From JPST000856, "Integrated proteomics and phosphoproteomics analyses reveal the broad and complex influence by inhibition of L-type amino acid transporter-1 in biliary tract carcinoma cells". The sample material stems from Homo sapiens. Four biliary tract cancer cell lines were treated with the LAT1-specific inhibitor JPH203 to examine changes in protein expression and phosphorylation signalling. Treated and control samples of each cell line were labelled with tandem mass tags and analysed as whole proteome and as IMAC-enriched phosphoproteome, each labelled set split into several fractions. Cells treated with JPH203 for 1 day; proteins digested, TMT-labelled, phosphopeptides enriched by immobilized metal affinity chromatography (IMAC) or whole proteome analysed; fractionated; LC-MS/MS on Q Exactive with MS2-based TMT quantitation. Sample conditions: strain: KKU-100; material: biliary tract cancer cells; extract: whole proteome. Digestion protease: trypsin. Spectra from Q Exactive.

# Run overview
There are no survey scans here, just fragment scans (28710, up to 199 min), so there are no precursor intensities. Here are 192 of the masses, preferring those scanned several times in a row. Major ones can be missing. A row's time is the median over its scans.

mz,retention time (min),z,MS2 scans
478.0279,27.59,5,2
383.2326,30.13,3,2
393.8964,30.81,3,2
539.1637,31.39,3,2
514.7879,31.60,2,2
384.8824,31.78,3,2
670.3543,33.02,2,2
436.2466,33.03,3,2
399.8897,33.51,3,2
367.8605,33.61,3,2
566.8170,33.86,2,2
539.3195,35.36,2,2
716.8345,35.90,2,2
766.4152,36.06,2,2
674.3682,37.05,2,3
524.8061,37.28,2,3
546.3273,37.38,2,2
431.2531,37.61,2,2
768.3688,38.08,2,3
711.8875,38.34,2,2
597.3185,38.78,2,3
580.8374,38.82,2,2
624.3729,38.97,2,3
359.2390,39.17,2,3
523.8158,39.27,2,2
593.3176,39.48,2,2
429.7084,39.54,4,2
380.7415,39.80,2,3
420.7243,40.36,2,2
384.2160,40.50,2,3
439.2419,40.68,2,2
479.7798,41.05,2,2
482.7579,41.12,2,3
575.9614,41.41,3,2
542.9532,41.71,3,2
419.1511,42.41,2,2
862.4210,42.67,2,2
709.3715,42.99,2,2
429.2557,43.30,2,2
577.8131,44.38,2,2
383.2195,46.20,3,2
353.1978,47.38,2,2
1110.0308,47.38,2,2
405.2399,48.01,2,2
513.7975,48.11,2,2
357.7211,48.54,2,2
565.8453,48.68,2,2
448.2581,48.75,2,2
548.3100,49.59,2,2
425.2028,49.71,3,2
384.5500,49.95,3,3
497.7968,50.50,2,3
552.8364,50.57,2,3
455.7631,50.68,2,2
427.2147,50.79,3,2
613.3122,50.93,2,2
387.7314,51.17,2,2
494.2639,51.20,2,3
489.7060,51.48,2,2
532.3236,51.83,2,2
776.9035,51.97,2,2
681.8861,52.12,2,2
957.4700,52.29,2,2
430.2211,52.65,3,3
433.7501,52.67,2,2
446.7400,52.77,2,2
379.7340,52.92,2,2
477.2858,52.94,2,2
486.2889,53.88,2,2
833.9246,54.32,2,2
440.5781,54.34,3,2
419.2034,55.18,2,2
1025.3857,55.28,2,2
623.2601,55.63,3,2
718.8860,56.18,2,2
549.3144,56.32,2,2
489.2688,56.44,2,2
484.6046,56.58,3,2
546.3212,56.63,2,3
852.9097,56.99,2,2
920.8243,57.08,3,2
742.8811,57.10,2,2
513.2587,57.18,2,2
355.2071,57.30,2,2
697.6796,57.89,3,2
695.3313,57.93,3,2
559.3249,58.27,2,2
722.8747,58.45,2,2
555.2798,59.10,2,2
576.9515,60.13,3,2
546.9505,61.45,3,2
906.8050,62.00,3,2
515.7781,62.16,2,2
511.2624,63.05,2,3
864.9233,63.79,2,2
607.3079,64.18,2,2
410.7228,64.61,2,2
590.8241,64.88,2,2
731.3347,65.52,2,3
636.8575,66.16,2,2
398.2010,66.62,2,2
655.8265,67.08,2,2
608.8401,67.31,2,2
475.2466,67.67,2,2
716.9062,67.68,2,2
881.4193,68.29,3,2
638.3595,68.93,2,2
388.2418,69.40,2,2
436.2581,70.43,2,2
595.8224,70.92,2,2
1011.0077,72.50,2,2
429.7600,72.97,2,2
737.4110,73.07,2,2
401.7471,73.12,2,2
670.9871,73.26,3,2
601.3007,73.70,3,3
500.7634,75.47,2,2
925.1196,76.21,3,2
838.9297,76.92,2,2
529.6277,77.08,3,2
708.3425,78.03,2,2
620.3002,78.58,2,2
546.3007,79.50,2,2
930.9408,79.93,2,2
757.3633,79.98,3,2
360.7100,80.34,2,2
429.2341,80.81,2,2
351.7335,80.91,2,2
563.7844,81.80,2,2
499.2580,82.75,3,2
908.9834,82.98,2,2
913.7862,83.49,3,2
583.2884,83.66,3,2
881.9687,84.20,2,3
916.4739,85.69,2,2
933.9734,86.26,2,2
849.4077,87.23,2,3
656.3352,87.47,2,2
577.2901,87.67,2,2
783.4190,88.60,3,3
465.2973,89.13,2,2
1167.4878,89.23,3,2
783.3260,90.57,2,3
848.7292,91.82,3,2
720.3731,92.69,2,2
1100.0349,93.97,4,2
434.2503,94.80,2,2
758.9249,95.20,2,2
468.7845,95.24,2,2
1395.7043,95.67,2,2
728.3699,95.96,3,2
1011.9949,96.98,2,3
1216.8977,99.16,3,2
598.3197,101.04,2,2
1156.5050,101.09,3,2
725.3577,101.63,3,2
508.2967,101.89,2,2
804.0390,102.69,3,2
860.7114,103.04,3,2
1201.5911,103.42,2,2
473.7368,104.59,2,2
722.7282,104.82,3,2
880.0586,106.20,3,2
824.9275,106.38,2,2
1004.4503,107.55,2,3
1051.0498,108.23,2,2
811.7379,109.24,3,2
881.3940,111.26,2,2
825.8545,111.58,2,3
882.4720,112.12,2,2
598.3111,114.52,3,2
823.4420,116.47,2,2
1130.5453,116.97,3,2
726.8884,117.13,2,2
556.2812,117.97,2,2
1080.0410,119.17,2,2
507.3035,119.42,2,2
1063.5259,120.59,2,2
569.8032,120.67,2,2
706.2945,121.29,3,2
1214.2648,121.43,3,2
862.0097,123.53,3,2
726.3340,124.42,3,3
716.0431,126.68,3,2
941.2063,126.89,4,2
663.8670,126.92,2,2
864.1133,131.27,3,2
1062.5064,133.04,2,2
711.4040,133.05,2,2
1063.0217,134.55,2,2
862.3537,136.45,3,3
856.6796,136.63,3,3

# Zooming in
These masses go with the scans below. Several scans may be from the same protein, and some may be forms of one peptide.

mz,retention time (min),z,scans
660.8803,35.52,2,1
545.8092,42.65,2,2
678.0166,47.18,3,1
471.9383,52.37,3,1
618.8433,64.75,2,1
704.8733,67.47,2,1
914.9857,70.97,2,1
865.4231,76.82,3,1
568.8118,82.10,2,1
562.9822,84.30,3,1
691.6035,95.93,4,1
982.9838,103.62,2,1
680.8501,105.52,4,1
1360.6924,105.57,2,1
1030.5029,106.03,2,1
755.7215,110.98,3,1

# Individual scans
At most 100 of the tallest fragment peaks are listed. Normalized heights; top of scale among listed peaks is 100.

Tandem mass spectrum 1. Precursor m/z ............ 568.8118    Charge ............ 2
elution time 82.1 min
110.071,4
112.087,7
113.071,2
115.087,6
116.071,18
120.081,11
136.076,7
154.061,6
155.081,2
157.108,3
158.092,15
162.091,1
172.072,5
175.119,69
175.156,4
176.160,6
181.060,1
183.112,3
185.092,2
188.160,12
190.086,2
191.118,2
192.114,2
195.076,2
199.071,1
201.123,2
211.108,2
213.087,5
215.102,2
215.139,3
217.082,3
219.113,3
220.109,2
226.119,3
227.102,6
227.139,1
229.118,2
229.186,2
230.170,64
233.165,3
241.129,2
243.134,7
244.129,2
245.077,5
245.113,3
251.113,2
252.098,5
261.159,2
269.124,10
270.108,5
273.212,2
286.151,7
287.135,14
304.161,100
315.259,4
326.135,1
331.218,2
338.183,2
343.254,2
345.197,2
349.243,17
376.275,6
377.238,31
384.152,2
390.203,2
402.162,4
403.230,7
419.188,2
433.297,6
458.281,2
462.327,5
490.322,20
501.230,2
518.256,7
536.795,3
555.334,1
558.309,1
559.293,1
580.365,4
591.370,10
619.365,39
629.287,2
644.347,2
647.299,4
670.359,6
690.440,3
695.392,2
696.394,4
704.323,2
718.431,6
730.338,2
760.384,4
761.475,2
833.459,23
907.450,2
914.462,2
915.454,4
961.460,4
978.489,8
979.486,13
Top hit: [TMT6plex]-FLEVDER
Match probability: 0.99
From: Geranylgeranyl transferase type-2 subunit alpha (RABGGTA, Q92696)
Marked peaks: imm R-NH3 (112.087), imm F (120.081), y1-H2O+ (157.108), y1-NH3+ (158.092), y1+ (175.119), int. EV-CO (201.123), int. EV-H2O (211.108), int. VD (215.102), int. LE-CO (215.139), int. DE-CO (217.082), int. EV (229.118), tag ion (230.170), int. LE (243.134), int. DE (245.077), y2-H2O+ (286.151), y2-NH3+ (287.135), y2+ (304.161), a1+ (349.243), b1+ (377.238), y3-NH3+ (402.162), y3+ (419.188), a2+ (462.327), b2+ (490.322), y4-NH3+ (501.230), y4+ (518.256), a3+ (591.370), b3+ (619.365), y5-H2O+ (629.287), y5+ (647.299), a4+ (690.440), b4+ (718.431), y6+ (760.384), b5+ (833.459)

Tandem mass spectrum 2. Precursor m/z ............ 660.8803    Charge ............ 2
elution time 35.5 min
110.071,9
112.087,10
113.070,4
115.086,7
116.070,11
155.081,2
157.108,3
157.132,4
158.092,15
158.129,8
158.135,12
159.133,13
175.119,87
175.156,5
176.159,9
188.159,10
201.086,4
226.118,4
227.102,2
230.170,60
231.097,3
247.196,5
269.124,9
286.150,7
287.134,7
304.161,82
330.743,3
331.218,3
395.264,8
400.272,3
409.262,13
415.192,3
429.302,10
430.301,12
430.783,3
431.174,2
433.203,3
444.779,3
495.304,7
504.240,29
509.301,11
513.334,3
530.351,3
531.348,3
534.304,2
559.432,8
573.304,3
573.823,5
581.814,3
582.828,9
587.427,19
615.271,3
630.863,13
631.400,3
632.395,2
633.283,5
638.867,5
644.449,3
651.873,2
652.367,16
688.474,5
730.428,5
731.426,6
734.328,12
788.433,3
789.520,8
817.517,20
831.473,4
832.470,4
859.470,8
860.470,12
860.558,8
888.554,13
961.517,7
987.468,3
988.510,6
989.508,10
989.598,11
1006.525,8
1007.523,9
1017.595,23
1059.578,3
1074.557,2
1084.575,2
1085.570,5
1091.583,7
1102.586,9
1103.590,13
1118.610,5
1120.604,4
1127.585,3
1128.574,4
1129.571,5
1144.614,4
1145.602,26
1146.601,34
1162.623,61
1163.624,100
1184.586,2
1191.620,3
Top hit: [TMT6plex]-K[TMT6plex]TEAEER
Match probability: 0.99
From: Protein RRP5 homolog (PDCD11, Q14690)
Marked peaks: imm R-NH3 (112.087), y1-H2O+ (157.108), y1-NH3+ (158.092), y1+ (175.119), tag ion (230.170), y2-H2O+ (286.150), y2-NH3+ (287.134), y2+ (304.161), y3-H2O+ (415.192), int. TEAE (431.174), y3+ (433.203), b4++ (444.779), y4+ (504.240), b5++ (509.301), a1+ (559.432), b6++ (573.823), b1+ (587.427), y5-H2O+ (615.271), y5+ (633.283), p-H2O++ (651.873), p-NH3++ (652.367), b2+ (688.474), y6+ (734.328), a3+ (789.520), b3+ (817.517), a4+ (860.558), b4+ (888.554), a5+ (989.598), b5+ (1017.595)

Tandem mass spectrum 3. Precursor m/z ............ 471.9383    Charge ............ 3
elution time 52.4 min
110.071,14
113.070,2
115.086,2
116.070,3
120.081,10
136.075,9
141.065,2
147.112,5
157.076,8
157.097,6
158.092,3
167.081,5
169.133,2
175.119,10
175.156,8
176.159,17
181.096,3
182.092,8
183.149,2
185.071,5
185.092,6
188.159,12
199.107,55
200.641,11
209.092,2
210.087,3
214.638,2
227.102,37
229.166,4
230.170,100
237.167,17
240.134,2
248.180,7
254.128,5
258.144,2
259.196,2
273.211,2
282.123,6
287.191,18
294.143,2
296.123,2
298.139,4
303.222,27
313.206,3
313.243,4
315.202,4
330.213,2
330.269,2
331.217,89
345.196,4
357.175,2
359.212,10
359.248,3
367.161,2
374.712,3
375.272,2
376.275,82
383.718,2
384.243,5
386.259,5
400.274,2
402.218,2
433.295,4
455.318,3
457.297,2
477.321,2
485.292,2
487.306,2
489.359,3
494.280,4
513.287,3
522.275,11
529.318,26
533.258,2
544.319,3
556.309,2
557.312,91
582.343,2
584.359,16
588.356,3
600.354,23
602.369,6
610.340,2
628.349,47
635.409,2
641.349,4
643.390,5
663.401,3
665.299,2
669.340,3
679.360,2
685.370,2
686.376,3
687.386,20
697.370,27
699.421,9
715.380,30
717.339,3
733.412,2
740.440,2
Top hit: [TMT6plex]-TPEASPEPK[TMT6plex]
Match probability: 0.99
From: 26S proteasome non-ATPase regulatory subunit 1 (PSMD1, Q99460)
Marked peaks: int. SP-CO (157.097), int. SP-H2O (167.081), int. SP (185.092), int. PE-CO (199.107), int. PE-H2O (209.092), int. PE (227.102), tag ion (230.170), y2++ (237.167), int. PEA (298.139), a1+ (303.222), b1+ (331.217), y1-NH3+ (359.248), y1+ (376.275), a2+ (400.274), y2-H2O+ (455.318), a3+ (529.318), b3+ (557.312), y3-H2O+ (584.359), a4+ (600.354), y3+ (602.369), b4-H2O+ (610.340), b4+ (628.349), a5+ (687.386), b5-H2O+ (697.370), y4+ (699.421), b5+ (715.380)

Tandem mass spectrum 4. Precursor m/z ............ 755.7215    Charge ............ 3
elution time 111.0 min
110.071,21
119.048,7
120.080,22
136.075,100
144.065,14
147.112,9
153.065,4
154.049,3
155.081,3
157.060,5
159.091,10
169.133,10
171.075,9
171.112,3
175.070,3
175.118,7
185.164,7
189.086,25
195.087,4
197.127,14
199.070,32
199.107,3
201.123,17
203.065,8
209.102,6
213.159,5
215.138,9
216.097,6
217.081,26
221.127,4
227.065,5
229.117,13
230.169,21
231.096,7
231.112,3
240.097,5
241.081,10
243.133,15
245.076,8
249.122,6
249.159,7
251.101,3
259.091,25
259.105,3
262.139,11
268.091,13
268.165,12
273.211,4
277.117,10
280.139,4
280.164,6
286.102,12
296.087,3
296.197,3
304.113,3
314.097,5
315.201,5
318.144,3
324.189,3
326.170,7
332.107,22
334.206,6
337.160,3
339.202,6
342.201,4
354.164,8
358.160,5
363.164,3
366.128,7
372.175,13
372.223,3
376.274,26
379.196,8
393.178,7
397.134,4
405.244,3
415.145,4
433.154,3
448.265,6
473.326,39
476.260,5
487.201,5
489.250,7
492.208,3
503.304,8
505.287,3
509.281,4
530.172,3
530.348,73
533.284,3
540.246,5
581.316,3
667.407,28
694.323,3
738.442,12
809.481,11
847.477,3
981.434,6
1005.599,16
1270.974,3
Top hit: DTSEDIEELVEPVAAHGPK[TMT6plex]
Match probability: 0.99
From: 26S proteasome non-ATPase regulatory subunit 1 (PSMD1, Q99460)
Marked peaks: imm H (110.071), a2+ (189.086), b2-H2O+ (199.070), b2+ (217.081), tag ion (230.169), int. PVA (268.165), int. AAH (280.139), b3-H2O+ (286.102), b3+ (304.113), int. SED-H2O (314.097), int. ELV-H2O (324.189), int. VEP (326.170), int. SED (332.107), y4++ (334.206), int. AAHG (337.160), int. PVAA (339.202), int. ELV (342.201), int. IEE-H2O (354.164), int. EDI (358.160), int. IEE (372.175), y1+ (376.274), y6++ (405.244), b4-H2O+ (415.145), b4+ (433.154), y2+ (473.326), int. PVAAH (476.260), int. EDIE (487.201), y8++ (503.304), b5-H2O+ (530.172), y3+ (530.348), int. PVAAHG (533.284), y4+ (667.407), y5+ (738.442), y6+ (809.481), y8+ (1005.599)

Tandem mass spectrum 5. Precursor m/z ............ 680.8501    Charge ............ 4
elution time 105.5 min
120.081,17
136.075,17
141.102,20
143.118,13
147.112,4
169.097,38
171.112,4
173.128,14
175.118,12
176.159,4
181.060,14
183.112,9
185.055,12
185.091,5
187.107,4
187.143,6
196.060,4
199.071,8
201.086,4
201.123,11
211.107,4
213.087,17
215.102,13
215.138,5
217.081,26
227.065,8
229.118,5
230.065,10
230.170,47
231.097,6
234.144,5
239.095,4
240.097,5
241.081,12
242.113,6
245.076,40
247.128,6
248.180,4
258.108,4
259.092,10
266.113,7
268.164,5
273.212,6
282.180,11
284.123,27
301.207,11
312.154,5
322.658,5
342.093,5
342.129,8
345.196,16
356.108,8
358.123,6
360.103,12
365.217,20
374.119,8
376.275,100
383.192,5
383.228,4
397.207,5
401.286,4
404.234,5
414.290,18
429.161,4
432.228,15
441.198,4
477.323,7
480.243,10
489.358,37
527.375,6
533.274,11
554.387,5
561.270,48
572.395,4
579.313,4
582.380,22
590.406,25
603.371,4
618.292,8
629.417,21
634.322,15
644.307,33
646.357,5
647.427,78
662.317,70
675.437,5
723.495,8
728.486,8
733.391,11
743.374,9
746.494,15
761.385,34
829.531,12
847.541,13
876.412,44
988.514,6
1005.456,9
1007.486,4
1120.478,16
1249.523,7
Top hit: [TMT6plex]-DSETVDEDEEVDPALTVGTIK[TMT6plex]
Match probability: 0.99
From: Protein RRP5 homolog (PDCD11, Q14690)
Marked peaks: int. PA-CO (141.102), int. PA (169.097), int. TV-CO (173.128), int. TV-H2O (183.112), int. DP-CO (185.091), int. VD-CO (187.107), int. LT-CO (187.143), int. SE-H2O (199.071), int. TV (201.123), int. EV-H2O (211.107), int. DP (213.087), int. VD (215.102), int. LT (215.138), int. SE (217.081), int. DE-H2O (227.065), int. EV (229.118), tag ion (230.170), int. ET (231.097), int. EE-H2O (241.081), int. DE (245.076), int. EE (259.092), int. PAL (282.180), int. DPA (284.123), int. VDP (312.154), int. DED-H2O (342.093), b1+ (345.196), int. EDE-H2O (356.108), int. DED (360.103), int. EDE (374.119), y1+ (376.275), int. VDPA (383.192), int. PALT (383.228), int. DPAL (397.207), a2+ (404.234), b2+ (432.228), int. EVDP (441.198), y2+ (489.358), a3+ (533.274), b3+ (561.270), y3-H2O+ (572.395), y3+ (590.406), y4-H2O+ (629.417), a4+ (634.322), b4-H2O+ (644.307), y4+ (647.427), b4+ (662.317), y5-H2O+ (728.486), a5+ (733.391), b5-H2O+ (743.374), y5+ (746.494), b5+ (761.385), y6-H2O+ (829.531), y6+ (847.541), b6+ (876.412), b7+ (1005.456), b8+ (1120.478), b9+ (1249.523)

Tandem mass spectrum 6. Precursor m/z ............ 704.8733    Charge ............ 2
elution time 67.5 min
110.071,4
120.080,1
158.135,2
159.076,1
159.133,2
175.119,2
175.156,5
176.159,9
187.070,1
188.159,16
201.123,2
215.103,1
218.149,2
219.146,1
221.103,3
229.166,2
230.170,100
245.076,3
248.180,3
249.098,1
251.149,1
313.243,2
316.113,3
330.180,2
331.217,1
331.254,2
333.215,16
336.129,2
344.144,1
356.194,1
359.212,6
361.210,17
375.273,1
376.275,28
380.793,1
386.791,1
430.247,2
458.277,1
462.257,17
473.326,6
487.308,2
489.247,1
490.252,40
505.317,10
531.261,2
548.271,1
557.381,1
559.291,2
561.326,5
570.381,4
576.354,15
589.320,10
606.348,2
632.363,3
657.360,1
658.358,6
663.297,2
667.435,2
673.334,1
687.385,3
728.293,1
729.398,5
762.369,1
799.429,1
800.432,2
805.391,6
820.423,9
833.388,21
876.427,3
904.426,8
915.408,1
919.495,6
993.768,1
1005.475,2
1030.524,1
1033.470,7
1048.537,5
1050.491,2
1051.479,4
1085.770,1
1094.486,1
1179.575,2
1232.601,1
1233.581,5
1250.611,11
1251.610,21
Top hit: [TMT6plex]-MEVDEAEK[TMT6plex]
Match probability: 0.99
From: 26S proteasome non-ATPase regulatory subunit 1 (PSMD1, Q99460)
Marked peaks: int. VD (215.103), tag ion (230.170), int. DE (245.076), int. DEA (316.113), a1+ (333.215), int. EVD (344.144), b1+ (361.210), y1+ (376.275), a2+ (462.257), y2-H2O+ (487.308), b2+ (490.252), y2+ (505.317), a3+ (561.326), y3+ (576.354), b3+ (589.320), y4-H2O+ (687.385), a5+ (805.391), y5+ (820.423), b5+ (833.388), a6+ (876.427), b6+ (904.426), y6+ (919.495), a7+ (1005.475), y7-H2O+ (1030.524), b7+ (1033.470), y7+ (1048.537)
Likely co-fragmented peptide: [TMT6plex]-EVAEAATGEDASSPPPK[TMT6plex] (3+), giving b2+ (458.277), y2+ (473.326), y3+ (570.381), b4+ (658.358), y4+ (667.435), b5+ (729.398), b6+ (800.432)

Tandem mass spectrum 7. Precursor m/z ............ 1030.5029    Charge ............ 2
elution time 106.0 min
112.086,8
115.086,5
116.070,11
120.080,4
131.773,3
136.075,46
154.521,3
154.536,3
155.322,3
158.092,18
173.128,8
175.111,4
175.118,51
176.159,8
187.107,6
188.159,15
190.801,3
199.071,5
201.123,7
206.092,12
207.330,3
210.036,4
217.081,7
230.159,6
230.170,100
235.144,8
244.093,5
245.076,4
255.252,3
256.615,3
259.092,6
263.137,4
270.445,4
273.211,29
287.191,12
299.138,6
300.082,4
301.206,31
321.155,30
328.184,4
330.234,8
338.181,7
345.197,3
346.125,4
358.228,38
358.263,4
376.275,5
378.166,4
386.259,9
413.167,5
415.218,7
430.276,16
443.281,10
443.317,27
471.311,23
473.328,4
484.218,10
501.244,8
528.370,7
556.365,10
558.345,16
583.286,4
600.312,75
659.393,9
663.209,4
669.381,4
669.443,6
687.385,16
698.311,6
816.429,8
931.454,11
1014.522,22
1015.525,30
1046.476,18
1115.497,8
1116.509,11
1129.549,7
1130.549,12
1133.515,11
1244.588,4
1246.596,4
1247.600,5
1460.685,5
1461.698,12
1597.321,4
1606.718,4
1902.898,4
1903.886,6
Top hit: [TMT6plex]-AGLSEEDDSLVDVYYR
Match probability: 0.99
From: Protein RRP5 homolog (PDCD11, Q14690)
Marked peaks: imm R-NH3 (112.086), imm Y (136.075), y1-NH3+ (158.092), int. LS-CO (173.128), y1+ (175.118), int. SE-H2O (199.071), int. LS (201.123), int. SE (217.081), tag ion (230.170), int. VY-CO (235.144), int. ED (245.076), int. EE (259.092), int. VY (263.137), a1+ (273.211), b1+ (301.206), y2-NH3+ (321.155), int. LVD (328.184), a2+ (330.234), y2+ (338.181), int. SEE (346.125), b2+ (358.228), int. DVY (378.166), int. DSLV (415.218), a3+ (443.317), b3+ (471.311), y3-NH3+ (484.218), y3+ (501.244), b4+ (558.345), y4-NH3+ (583.286), y4+ (600.312), a5+ (659.393), b5-H2O+ (669.381), b5+ (687.385), y5-NH3+ (698.311), b6+ (816.429), b7+ (931.454), y8+ (1014.522), b8+ (1046.476), b9-H2O+ (1115.497), b9-H2O+ iso1 (1116.509), y9+ (1129.549), b9+ (1133.515), b10+ (1246.596), b10+ iso1 (1247.600), b12+ (1460.685)
Likely co-fragmented peptide: [TMT6plex]-GVGIISEGNETVEDIAAR (2+), giving b2+ (386.259), y4+ (430.276), b3+ (443.281), b4+ (556.365), b5+ (669.443)

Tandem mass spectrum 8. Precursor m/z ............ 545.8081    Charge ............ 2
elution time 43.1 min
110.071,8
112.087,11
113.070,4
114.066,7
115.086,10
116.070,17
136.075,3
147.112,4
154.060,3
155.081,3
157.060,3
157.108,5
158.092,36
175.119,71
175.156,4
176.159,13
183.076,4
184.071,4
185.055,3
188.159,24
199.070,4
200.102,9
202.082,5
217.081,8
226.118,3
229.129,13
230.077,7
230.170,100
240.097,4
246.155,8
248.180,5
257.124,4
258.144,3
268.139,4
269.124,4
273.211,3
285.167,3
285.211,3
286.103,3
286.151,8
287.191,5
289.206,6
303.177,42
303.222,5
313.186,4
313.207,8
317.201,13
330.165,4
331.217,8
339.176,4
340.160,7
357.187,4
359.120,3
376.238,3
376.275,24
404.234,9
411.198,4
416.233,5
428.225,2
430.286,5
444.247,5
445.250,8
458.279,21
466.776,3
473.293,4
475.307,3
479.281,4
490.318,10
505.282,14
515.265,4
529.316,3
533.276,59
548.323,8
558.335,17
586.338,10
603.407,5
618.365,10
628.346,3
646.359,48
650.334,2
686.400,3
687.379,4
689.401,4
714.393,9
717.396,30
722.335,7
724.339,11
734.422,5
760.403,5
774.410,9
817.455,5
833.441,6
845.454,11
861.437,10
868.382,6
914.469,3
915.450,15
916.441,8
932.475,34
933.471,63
Top hit: [TMT6plex]-SQISAEAR
Match probability: 0.75
From: Girdin (CCDC88A, Q3V6T2), if the peptide is right
Marked peaks: imm R-NH3 (112.087), y1-H2O+ (157.108), y1-NH3+ (158.092), y1+ (175.119), y2-NH3+ (229.129), tag ion (230.170), y2+ (246.155), a1+ (289.206), b1+ (317.201), y3-H2O+ (357.187), y4-H2O+ (428.225), b4-NH3+ (628.346), y7+ (774.410), a6+ (817.455), b6+ (845.454)

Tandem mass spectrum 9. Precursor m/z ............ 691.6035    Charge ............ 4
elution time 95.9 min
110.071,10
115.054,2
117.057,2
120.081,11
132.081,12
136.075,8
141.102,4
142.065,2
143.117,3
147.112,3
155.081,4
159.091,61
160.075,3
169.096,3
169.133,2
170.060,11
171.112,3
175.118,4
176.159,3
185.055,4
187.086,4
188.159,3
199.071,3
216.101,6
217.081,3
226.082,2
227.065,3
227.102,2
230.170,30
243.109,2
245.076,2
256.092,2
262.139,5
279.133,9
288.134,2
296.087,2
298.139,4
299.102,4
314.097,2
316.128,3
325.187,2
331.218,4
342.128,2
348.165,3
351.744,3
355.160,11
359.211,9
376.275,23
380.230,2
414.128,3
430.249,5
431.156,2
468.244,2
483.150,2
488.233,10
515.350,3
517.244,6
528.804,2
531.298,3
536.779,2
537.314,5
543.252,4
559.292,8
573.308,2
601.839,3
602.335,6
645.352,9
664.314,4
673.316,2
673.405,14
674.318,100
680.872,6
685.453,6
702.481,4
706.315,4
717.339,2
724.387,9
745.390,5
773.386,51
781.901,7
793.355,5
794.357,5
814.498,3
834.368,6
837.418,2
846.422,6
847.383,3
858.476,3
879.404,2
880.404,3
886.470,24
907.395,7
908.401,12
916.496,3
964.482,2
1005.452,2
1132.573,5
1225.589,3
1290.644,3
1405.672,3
Top hit: [TMT6plex]-EAEDVIWEDSASENQEGLRK[TMT6plex]
Match probability: 0.99
From: Ribonuclease H2 subunit A (RNASEH2A, O75792)
Marked peaks: int. GL-CO (143.117), imm W (159.091), int. GL (171.112), int. SE-H2O (199.071), int. SE (217.081), int. ED-H2O (227.065), tag ion (230.170), int. NQ (243.109), int. ED (245.076), int. WE-CO (288.134), int. WE (316.128), a1+ (331.218), y4++ (351.744), b1+ (359.211), y1+ (376.275), b2+ (430.249), int. WED (431.156), y2-NH3+ (515.350), y7-NH3++ (528.804), a3+ (531.298), y7++ (537.314), b3+ (559.292), y8++ (601.839), y9++ (645.352), b4+ (674.318), y10++ (680.872), y4-NH3+ (685.453), y4+ (702.481), y11++ (724.387), a5+ (745.390), b5+ (773.386), y12++ (781.901), y5-NH3+ (814.498), y13-H2O++ (837.418), y13++ (846.422), a6+ (858.476), b6+ (886.470)

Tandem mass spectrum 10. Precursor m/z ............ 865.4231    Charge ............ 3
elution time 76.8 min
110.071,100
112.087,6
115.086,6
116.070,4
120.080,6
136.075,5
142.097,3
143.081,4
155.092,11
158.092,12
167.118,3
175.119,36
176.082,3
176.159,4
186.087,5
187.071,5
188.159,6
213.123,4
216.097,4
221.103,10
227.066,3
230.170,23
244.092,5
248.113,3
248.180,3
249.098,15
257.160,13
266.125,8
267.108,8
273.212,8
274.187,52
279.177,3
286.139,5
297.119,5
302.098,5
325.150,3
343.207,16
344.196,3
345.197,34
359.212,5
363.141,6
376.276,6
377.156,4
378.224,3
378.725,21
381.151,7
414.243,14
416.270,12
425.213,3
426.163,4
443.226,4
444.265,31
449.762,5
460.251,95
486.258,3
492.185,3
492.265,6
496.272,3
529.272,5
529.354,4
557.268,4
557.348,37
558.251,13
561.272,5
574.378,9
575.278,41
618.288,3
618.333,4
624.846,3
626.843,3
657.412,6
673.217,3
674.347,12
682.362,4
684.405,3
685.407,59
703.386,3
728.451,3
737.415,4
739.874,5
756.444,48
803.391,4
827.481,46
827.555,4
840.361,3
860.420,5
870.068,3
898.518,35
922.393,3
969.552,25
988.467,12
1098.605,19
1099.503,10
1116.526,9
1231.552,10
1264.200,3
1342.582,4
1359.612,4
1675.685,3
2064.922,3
Top hit: [TMT6plex]-DVLQAAAAEHQDQGQEVN[Deamidated]GEVR
Match probability: 0.99
From: Golgin subfamily A member 3 (GOLGA3, Q08378)
Marked peaks: imm H (110.071), imm R-NH3 (112.087), int. AA-CO (115.086), int. AA (143.081), y1-NH3+ (158.092), y1+ (175.119), int. QG (186.087), int. GE (187.071), int. QD-CO (216.097), tag ion (230.170), int. QD (244.092), int. EH-H2O (249.098), y2-NH3+ (257.160), int. HQ (266.125), int. EH (267.108), y2+ (274.187), int. GEV (286.139), int. N[Deamidated]GE (302.098), b1+ (345.197), int. HQD (381.151), a2+ (416.270), y4-NH3+ (443.226), b2+ (444.265), y4+ (460.251), a3+ (529.354), y5-H2O+ (557.268), b3+ (557.348), y5-NH3+ (558.251), y5+ (575.278), b10++ (618.333), a4+ (657.412), y6+ (674.347), b11++ (682.362), b4+ (685.407), a5+ (728.451), b12++ (739.874), b5+ (756.444), y7+ (803.391), b6+ (827.481), y15-NH3++ (840.361), b7+ (898.518), b8+ (969.552), y9+ (988.467), b9+ (1098.605), y10-NH3+ (1099.503), y10+ (1116.526), y11+ (1231.552), y12-NH3+ (1342.582), y12+ (1359.612)

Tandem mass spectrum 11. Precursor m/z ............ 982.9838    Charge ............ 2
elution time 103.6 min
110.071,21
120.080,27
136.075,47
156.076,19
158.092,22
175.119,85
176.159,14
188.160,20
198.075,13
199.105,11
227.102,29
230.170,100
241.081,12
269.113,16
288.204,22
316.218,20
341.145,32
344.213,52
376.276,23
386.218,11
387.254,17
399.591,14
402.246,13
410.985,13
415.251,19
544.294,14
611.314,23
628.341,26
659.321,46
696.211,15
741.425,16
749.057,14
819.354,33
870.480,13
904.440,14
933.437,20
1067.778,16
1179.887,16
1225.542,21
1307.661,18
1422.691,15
Top hit: [TMT6plex]-NAEDC[Carbamidomethyl]LYELPENIR
Match probability: 0.99
From: Splicing factor C9orf78 (C9orf78, Q9NZ63)
Marked peaks: imm Y (136.075), y1-NH3+ (158.092), y1+ (175.119), int. PE (227.102), tag ion (230.170), y2+ (288.204), a1+ (316.218), int. PEN (341.145), b1+ (344.213), a2+ (387.254), y3+ (402.246), b2+ (415.251), b3+ (544.294), y5-NH3+ (611.314), y5+ (628.341), b4+ (659.321), y6+ (741.425), b5+ (819.354)

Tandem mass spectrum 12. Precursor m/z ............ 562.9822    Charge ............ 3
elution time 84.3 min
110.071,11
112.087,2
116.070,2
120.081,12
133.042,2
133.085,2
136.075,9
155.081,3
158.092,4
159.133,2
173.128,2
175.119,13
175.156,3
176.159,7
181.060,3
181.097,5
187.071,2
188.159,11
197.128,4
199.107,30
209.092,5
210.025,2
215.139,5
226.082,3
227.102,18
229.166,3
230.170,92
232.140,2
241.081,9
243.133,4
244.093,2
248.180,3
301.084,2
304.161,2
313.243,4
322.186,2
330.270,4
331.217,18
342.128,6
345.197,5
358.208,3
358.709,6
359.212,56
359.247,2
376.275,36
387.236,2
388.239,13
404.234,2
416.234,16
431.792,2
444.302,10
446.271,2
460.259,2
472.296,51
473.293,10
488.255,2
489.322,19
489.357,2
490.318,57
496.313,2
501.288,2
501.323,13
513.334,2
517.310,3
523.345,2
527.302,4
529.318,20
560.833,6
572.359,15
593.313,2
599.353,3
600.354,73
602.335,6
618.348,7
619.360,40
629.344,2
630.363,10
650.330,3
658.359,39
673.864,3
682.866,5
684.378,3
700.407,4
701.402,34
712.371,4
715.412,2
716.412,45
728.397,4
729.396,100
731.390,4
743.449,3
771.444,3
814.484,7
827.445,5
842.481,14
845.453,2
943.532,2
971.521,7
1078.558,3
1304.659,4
Top hit: [TMT6plex]-ELQELEPENK[TMT6plex]
Match probability: 0.99
From: Geranylgeranyl transferase type-2 subunit alpha (RABGGTA, Q92696)
Marked peaks: int. EP-CO (199.107), int. EP-H2O (209.092), int. EL-CO (215.139), int. EN-H2O (226.082), int. EP (227.102), tag ion (230.170), int. EL (243.133), int. EN (244.093), a1+ (331.217), y4++ (358.709), b1+ (359.212), y1-NH3+ (359.247), y1+ (376.275), a2+ (444.302), b2+ (472.296), y2-NH3+ (473.293), y2+ (490.318), a3+ (572.359), b3+ (600.354), y3-NH3+ (602.335), y3+ (619.360), a4+ (701.402), b4-NH3+ (712.371), y4+ (716.412), b4+ (729.396), a5+ (814.484), y5-H2O+ (827.445), b5+ (842.481), y5+ (845.453), a6+ (943.532), b6+ (971.521)

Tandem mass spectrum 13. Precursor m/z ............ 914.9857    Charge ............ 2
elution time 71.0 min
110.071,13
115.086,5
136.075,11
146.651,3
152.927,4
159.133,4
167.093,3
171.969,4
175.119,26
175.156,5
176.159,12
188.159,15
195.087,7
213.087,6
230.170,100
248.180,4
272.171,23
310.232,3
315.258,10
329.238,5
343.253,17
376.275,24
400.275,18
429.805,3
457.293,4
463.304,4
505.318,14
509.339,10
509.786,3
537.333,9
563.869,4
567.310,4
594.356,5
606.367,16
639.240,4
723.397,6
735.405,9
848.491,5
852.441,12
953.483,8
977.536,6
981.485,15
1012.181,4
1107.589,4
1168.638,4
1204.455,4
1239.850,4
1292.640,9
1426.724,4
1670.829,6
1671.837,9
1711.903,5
Top hit: [TMT6plex]-LGHGEEELETEK[TMT6plex]
Match probability: 0.99
From: RNA helicase aquarius (AQR, O60306)
Marked peaks: imm H (110.071), tag ion (230.170), a1+ (315.258), b1+ (343.253), y1+ (376.275), b2+ (400.275), y2+ (505.318), a3+ (509.339), b3+ (537.333), b4+ (594.356), y3+ (606.367), b5+ (723.397), y4+ (735.405), y5+ (848.491), b6+ (852.441), a7+ (953.483), y6+ (977.536), b7+ (981.485), y9+ (1292.640)

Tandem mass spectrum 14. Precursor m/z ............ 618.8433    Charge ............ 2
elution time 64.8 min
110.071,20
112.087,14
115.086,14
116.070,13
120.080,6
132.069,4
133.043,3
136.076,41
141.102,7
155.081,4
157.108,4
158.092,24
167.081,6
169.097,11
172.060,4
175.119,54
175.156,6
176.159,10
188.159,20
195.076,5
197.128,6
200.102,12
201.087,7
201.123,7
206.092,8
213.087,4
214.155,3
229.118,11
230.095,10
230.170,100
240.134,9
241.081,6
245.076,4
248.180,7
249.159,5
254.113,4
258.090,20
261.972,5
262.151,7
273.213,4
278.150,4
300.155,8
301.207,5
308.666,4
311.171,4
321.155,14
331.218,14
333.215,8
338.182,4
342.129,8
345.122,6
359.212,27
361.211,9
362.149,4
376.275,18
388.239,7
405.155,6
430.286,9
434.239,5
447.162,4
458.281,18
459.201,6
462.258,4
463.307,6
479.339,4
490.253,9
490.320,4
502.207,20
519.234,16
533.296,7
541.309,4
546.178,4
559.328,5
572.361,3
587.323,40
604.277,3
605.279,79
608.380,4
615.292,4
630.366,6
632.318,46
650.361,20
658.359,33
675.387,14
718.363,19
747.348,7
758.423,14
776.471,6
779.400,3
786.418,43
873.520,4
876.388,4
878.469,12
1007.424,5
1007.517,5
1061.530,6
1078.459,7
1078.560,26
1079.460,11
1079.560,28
Top hit: [TMT6plex]-EVEAQIYR
Match probability: 0.99
From: Metaxin-3 (MTX3, Q5HYI7)
Marked peaks: imm R-NH3 (112.087), imm Y (136.076), y1-H2O+ (157.108), y1-NH3+ (158.092), y1+ (175.119), tag ion (230.170), int. VEA (300.155), y2-NH3+ (321.155), a1+ (331.218), y2+ (338.182), b1+ (359.212), a2+ (430.286), y3-NH3+ (434.239), b2+ (458.281), a3+ (559.328), b3+ (587.323), a4+ (630.366), y5+ (650.361), b4+ (658.359), a5+ (758.423), y6+ (779.400), b5+ (786.418), y7+ (878.469)
Likely co-fragmented peptide: [TMT6plex]-MEDIPC[Carbamidomethyl]SR (2+), giving y2+ (262.151), b2+ (490.253), y4+ (519.234), b3+ (605.279), y5+ (632.318), b4+ (718.363), y6+ (747.348), y7+ (876.388)

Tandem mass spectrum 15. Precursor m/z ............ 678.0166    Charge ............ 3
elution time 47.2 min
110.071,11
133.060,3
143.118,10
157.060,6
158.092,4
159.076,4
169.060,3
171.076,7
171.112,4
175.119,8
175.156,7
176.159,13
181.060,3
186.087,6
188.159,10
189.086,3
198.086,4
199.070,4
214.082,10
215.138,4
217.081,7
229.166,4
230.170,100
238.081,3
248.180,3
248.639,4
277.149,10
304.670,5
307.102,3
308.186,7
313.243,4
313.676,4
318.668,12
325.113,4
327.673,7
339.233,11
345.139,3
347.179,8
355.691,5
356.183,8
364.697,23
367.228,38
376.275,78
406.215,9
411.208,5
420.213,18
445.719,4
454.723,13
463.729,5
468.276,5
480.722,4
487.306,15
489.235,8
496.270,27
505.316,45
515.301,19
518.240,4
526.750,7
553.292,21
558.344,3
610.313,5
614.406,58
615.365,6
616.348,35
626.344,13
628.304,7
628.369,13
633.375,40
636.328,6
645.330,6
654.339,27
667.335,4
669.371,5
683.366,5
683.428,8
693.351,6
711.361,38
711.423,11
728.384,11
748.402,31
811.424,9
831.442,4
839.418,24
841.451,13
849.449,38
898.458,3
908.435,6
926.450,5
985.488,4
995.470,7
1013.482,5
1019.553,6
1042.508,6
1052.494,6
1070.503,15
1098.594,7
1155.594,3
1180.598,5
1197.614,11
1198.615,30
Top hit: [TMT6plex]-HEGTGQSSGITDQEK[TMT6plex]
Match probability: 0.99
From: CCR4-NOT transcription complex subunit 10 (CNOT10, Q9H9A5)
Marked peaks: imm H (110.071), int. GI-CO (143.118), int. GQ-CO (158.092), int. GT (159.076), int. GI (171.112), int. GQ (186.087), int. TD-CO (189.086), int. TD-H2O (199.070), int. IT (215.138), int. TD (217.081), tag ion (230.170), b2++ (248.639), b3++ (277.149), y3-H2O++ (308.186), b4-H2O++ (318.668), b4++ (327.673), a1+ (339.233), int. TDQ (345.139), b5-H2O++ (347.179), b5++ (356.183), b1+ (367.228), y1+ (376.275), b6-H2O++ (411.208), b6++ (420.213), b7-H2O++ (454.723), b7++ (463.729), a2+ (468.276), y2-H2O+ (487.306), b2+ (496.270), y2+ (505.316), b9-H2O++ (526.750), b3+ (553.292), y3-H2O+ (615.365), y3-NH3+ (616.348), a4+ (626.344), y3+ (633.375), b4-H2O+ (636.328), b4+ (654.339), a5+ (683.366), b5-H2O+ (693.351), b5+ (711.361), y4+ (748.402), a6+ (811.424), y5-H2O+ (831.442), b6+ (839.418), y5+ (849.449), a7+ (898.458), b7-H2O+ (908.435), b7+ (926.450), a8+ (985.488), b8-H2O+ (995.470), b8+ (1013.482), y7+ (1019.553), a9+ (1042.508), b9-H2O+ (1052.494), b9+ (1070.503)

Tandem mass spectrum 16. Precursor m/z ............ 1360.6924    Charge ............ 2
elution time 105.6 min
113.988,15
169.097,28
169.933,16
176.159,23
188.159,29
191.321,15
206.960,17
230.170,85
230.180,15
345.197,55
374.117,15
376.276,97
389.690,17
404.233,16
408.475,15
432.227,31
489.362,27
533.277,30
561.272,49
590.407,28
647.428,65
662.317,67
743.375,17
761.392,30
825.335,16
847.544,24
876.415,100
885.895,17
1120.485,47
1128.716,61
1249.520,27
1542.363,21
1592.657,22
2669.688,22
Same neutral mass as scan 5, in a different charge state and at about the same time. Shared peaks include scan 5's b6+, b8+, b9+, y1+, y2+, y3+, y4+ and y6+.
Top hit: [TMT6plex]-DSETVDEDEEVDPALTVGTIK[TMT6plex]
Match probability: 0.99
From: Protein RRP5 homolog (PDCD11, Q14690)
Marked peaks: int. PA (169.097), tag ion (230.170), b1+ (345.197), int. EDE (374.117), y1+ (376.276), a2+ (404.233), b2+ (432.227), y2+ (489.362), a3+ (533.277), b3+ (561.272), y3+ (590.407), y4+ (647.428), b4+ (662.317), b5-H2O+ (743.375), b5+ (761.392), y6+ (847.544), b6+ (876.415), b8+ (1120.485), y9+ (1128.716), b9+ (1249.520), b12+ (1592.657)

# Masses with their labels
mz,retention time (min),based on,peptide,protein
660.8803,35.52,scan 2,[TMT6plex]-K[TMT6plex]TEAEER,PDCD11
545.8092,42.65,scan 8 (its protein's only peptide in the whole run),[TMT6plex]-SQISAEAR (uncertain),"CCDC88A, if the peptide is right (rests on one peptide)"
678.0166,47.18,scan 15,[TMT6plex]-HEGTGQSSGITDQEK[TMT6plex],CNOT10
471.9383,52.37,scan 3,[TMT6plex]-TPEASPEPK[TMT6plex],PSMD1
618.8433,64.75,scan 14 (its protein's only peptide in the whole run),[TMT6plex]-EVEAQIYR,MTX3 (rests on one peptide)
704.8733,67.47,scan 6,[TMT6plex]-MEVDEAEK[TMT6plex],PSMD1
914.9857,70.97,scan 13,[TMT6plex]-LGHGEEELETEK[TMT6plex],AQR
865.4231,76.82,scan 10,[TMT6plex]-DVLQAAAAEHQDQGQEVN[Deamidated]GEVR,GOLGA3
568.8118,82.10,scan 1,[TMT6plex]-FLEVDER,RABGGTA
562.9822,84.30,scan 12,[TMT6plex]-ELQELEPENK[TMT6plex],RABGGTA
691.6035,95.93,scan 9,[TMT6plex]-EAEDVIWEDSASENQEGLRK[TMT6plex],RNASEH2A
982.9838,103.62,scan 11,[TMT6plex]-NAEDC[Carbamidomethyl]LYELPENIR,C9orf78
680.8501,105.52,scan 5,[TMT6plex]-DSETVDEDEEVDPALTVGTIK[TMT6plex],PDCD11
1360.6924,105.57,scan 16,[TMT6plex]-DSETVDEDEEVDPALTVGTIK[TMT6plex],PDCD11
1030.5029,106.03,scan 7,[TMT6plex]-AGLSEEDDSLVDVYYR,PDCD11
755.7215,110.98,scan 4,DTSEDIEELVEPVAAHGPK[TMT6plex],PSMD1

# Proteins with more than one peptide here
- Scans 1 and 12: 2 peptides of Geranylgeranyl transferase type-2 subunit alpha (RABGGTA, Q92696). These scans cover residues 135-141 and 373-382 of its 567 residues.
- Scans 2, 5, 7 and 16: 3 peptides of Protein RRP5 homolog (PDCD11, Q14690). These scans cover residues 1009-1029, 1421-1427 and 1490-1505 of its 1871 residues.
- Scans 3, 4 and 6: 3 peptides of 26S proteasome non-ATPase regulatory subunit 1 (PSMD1, Q99460). These scans cover residues 311-319, 854-861 and 916-934 of its 953 residues.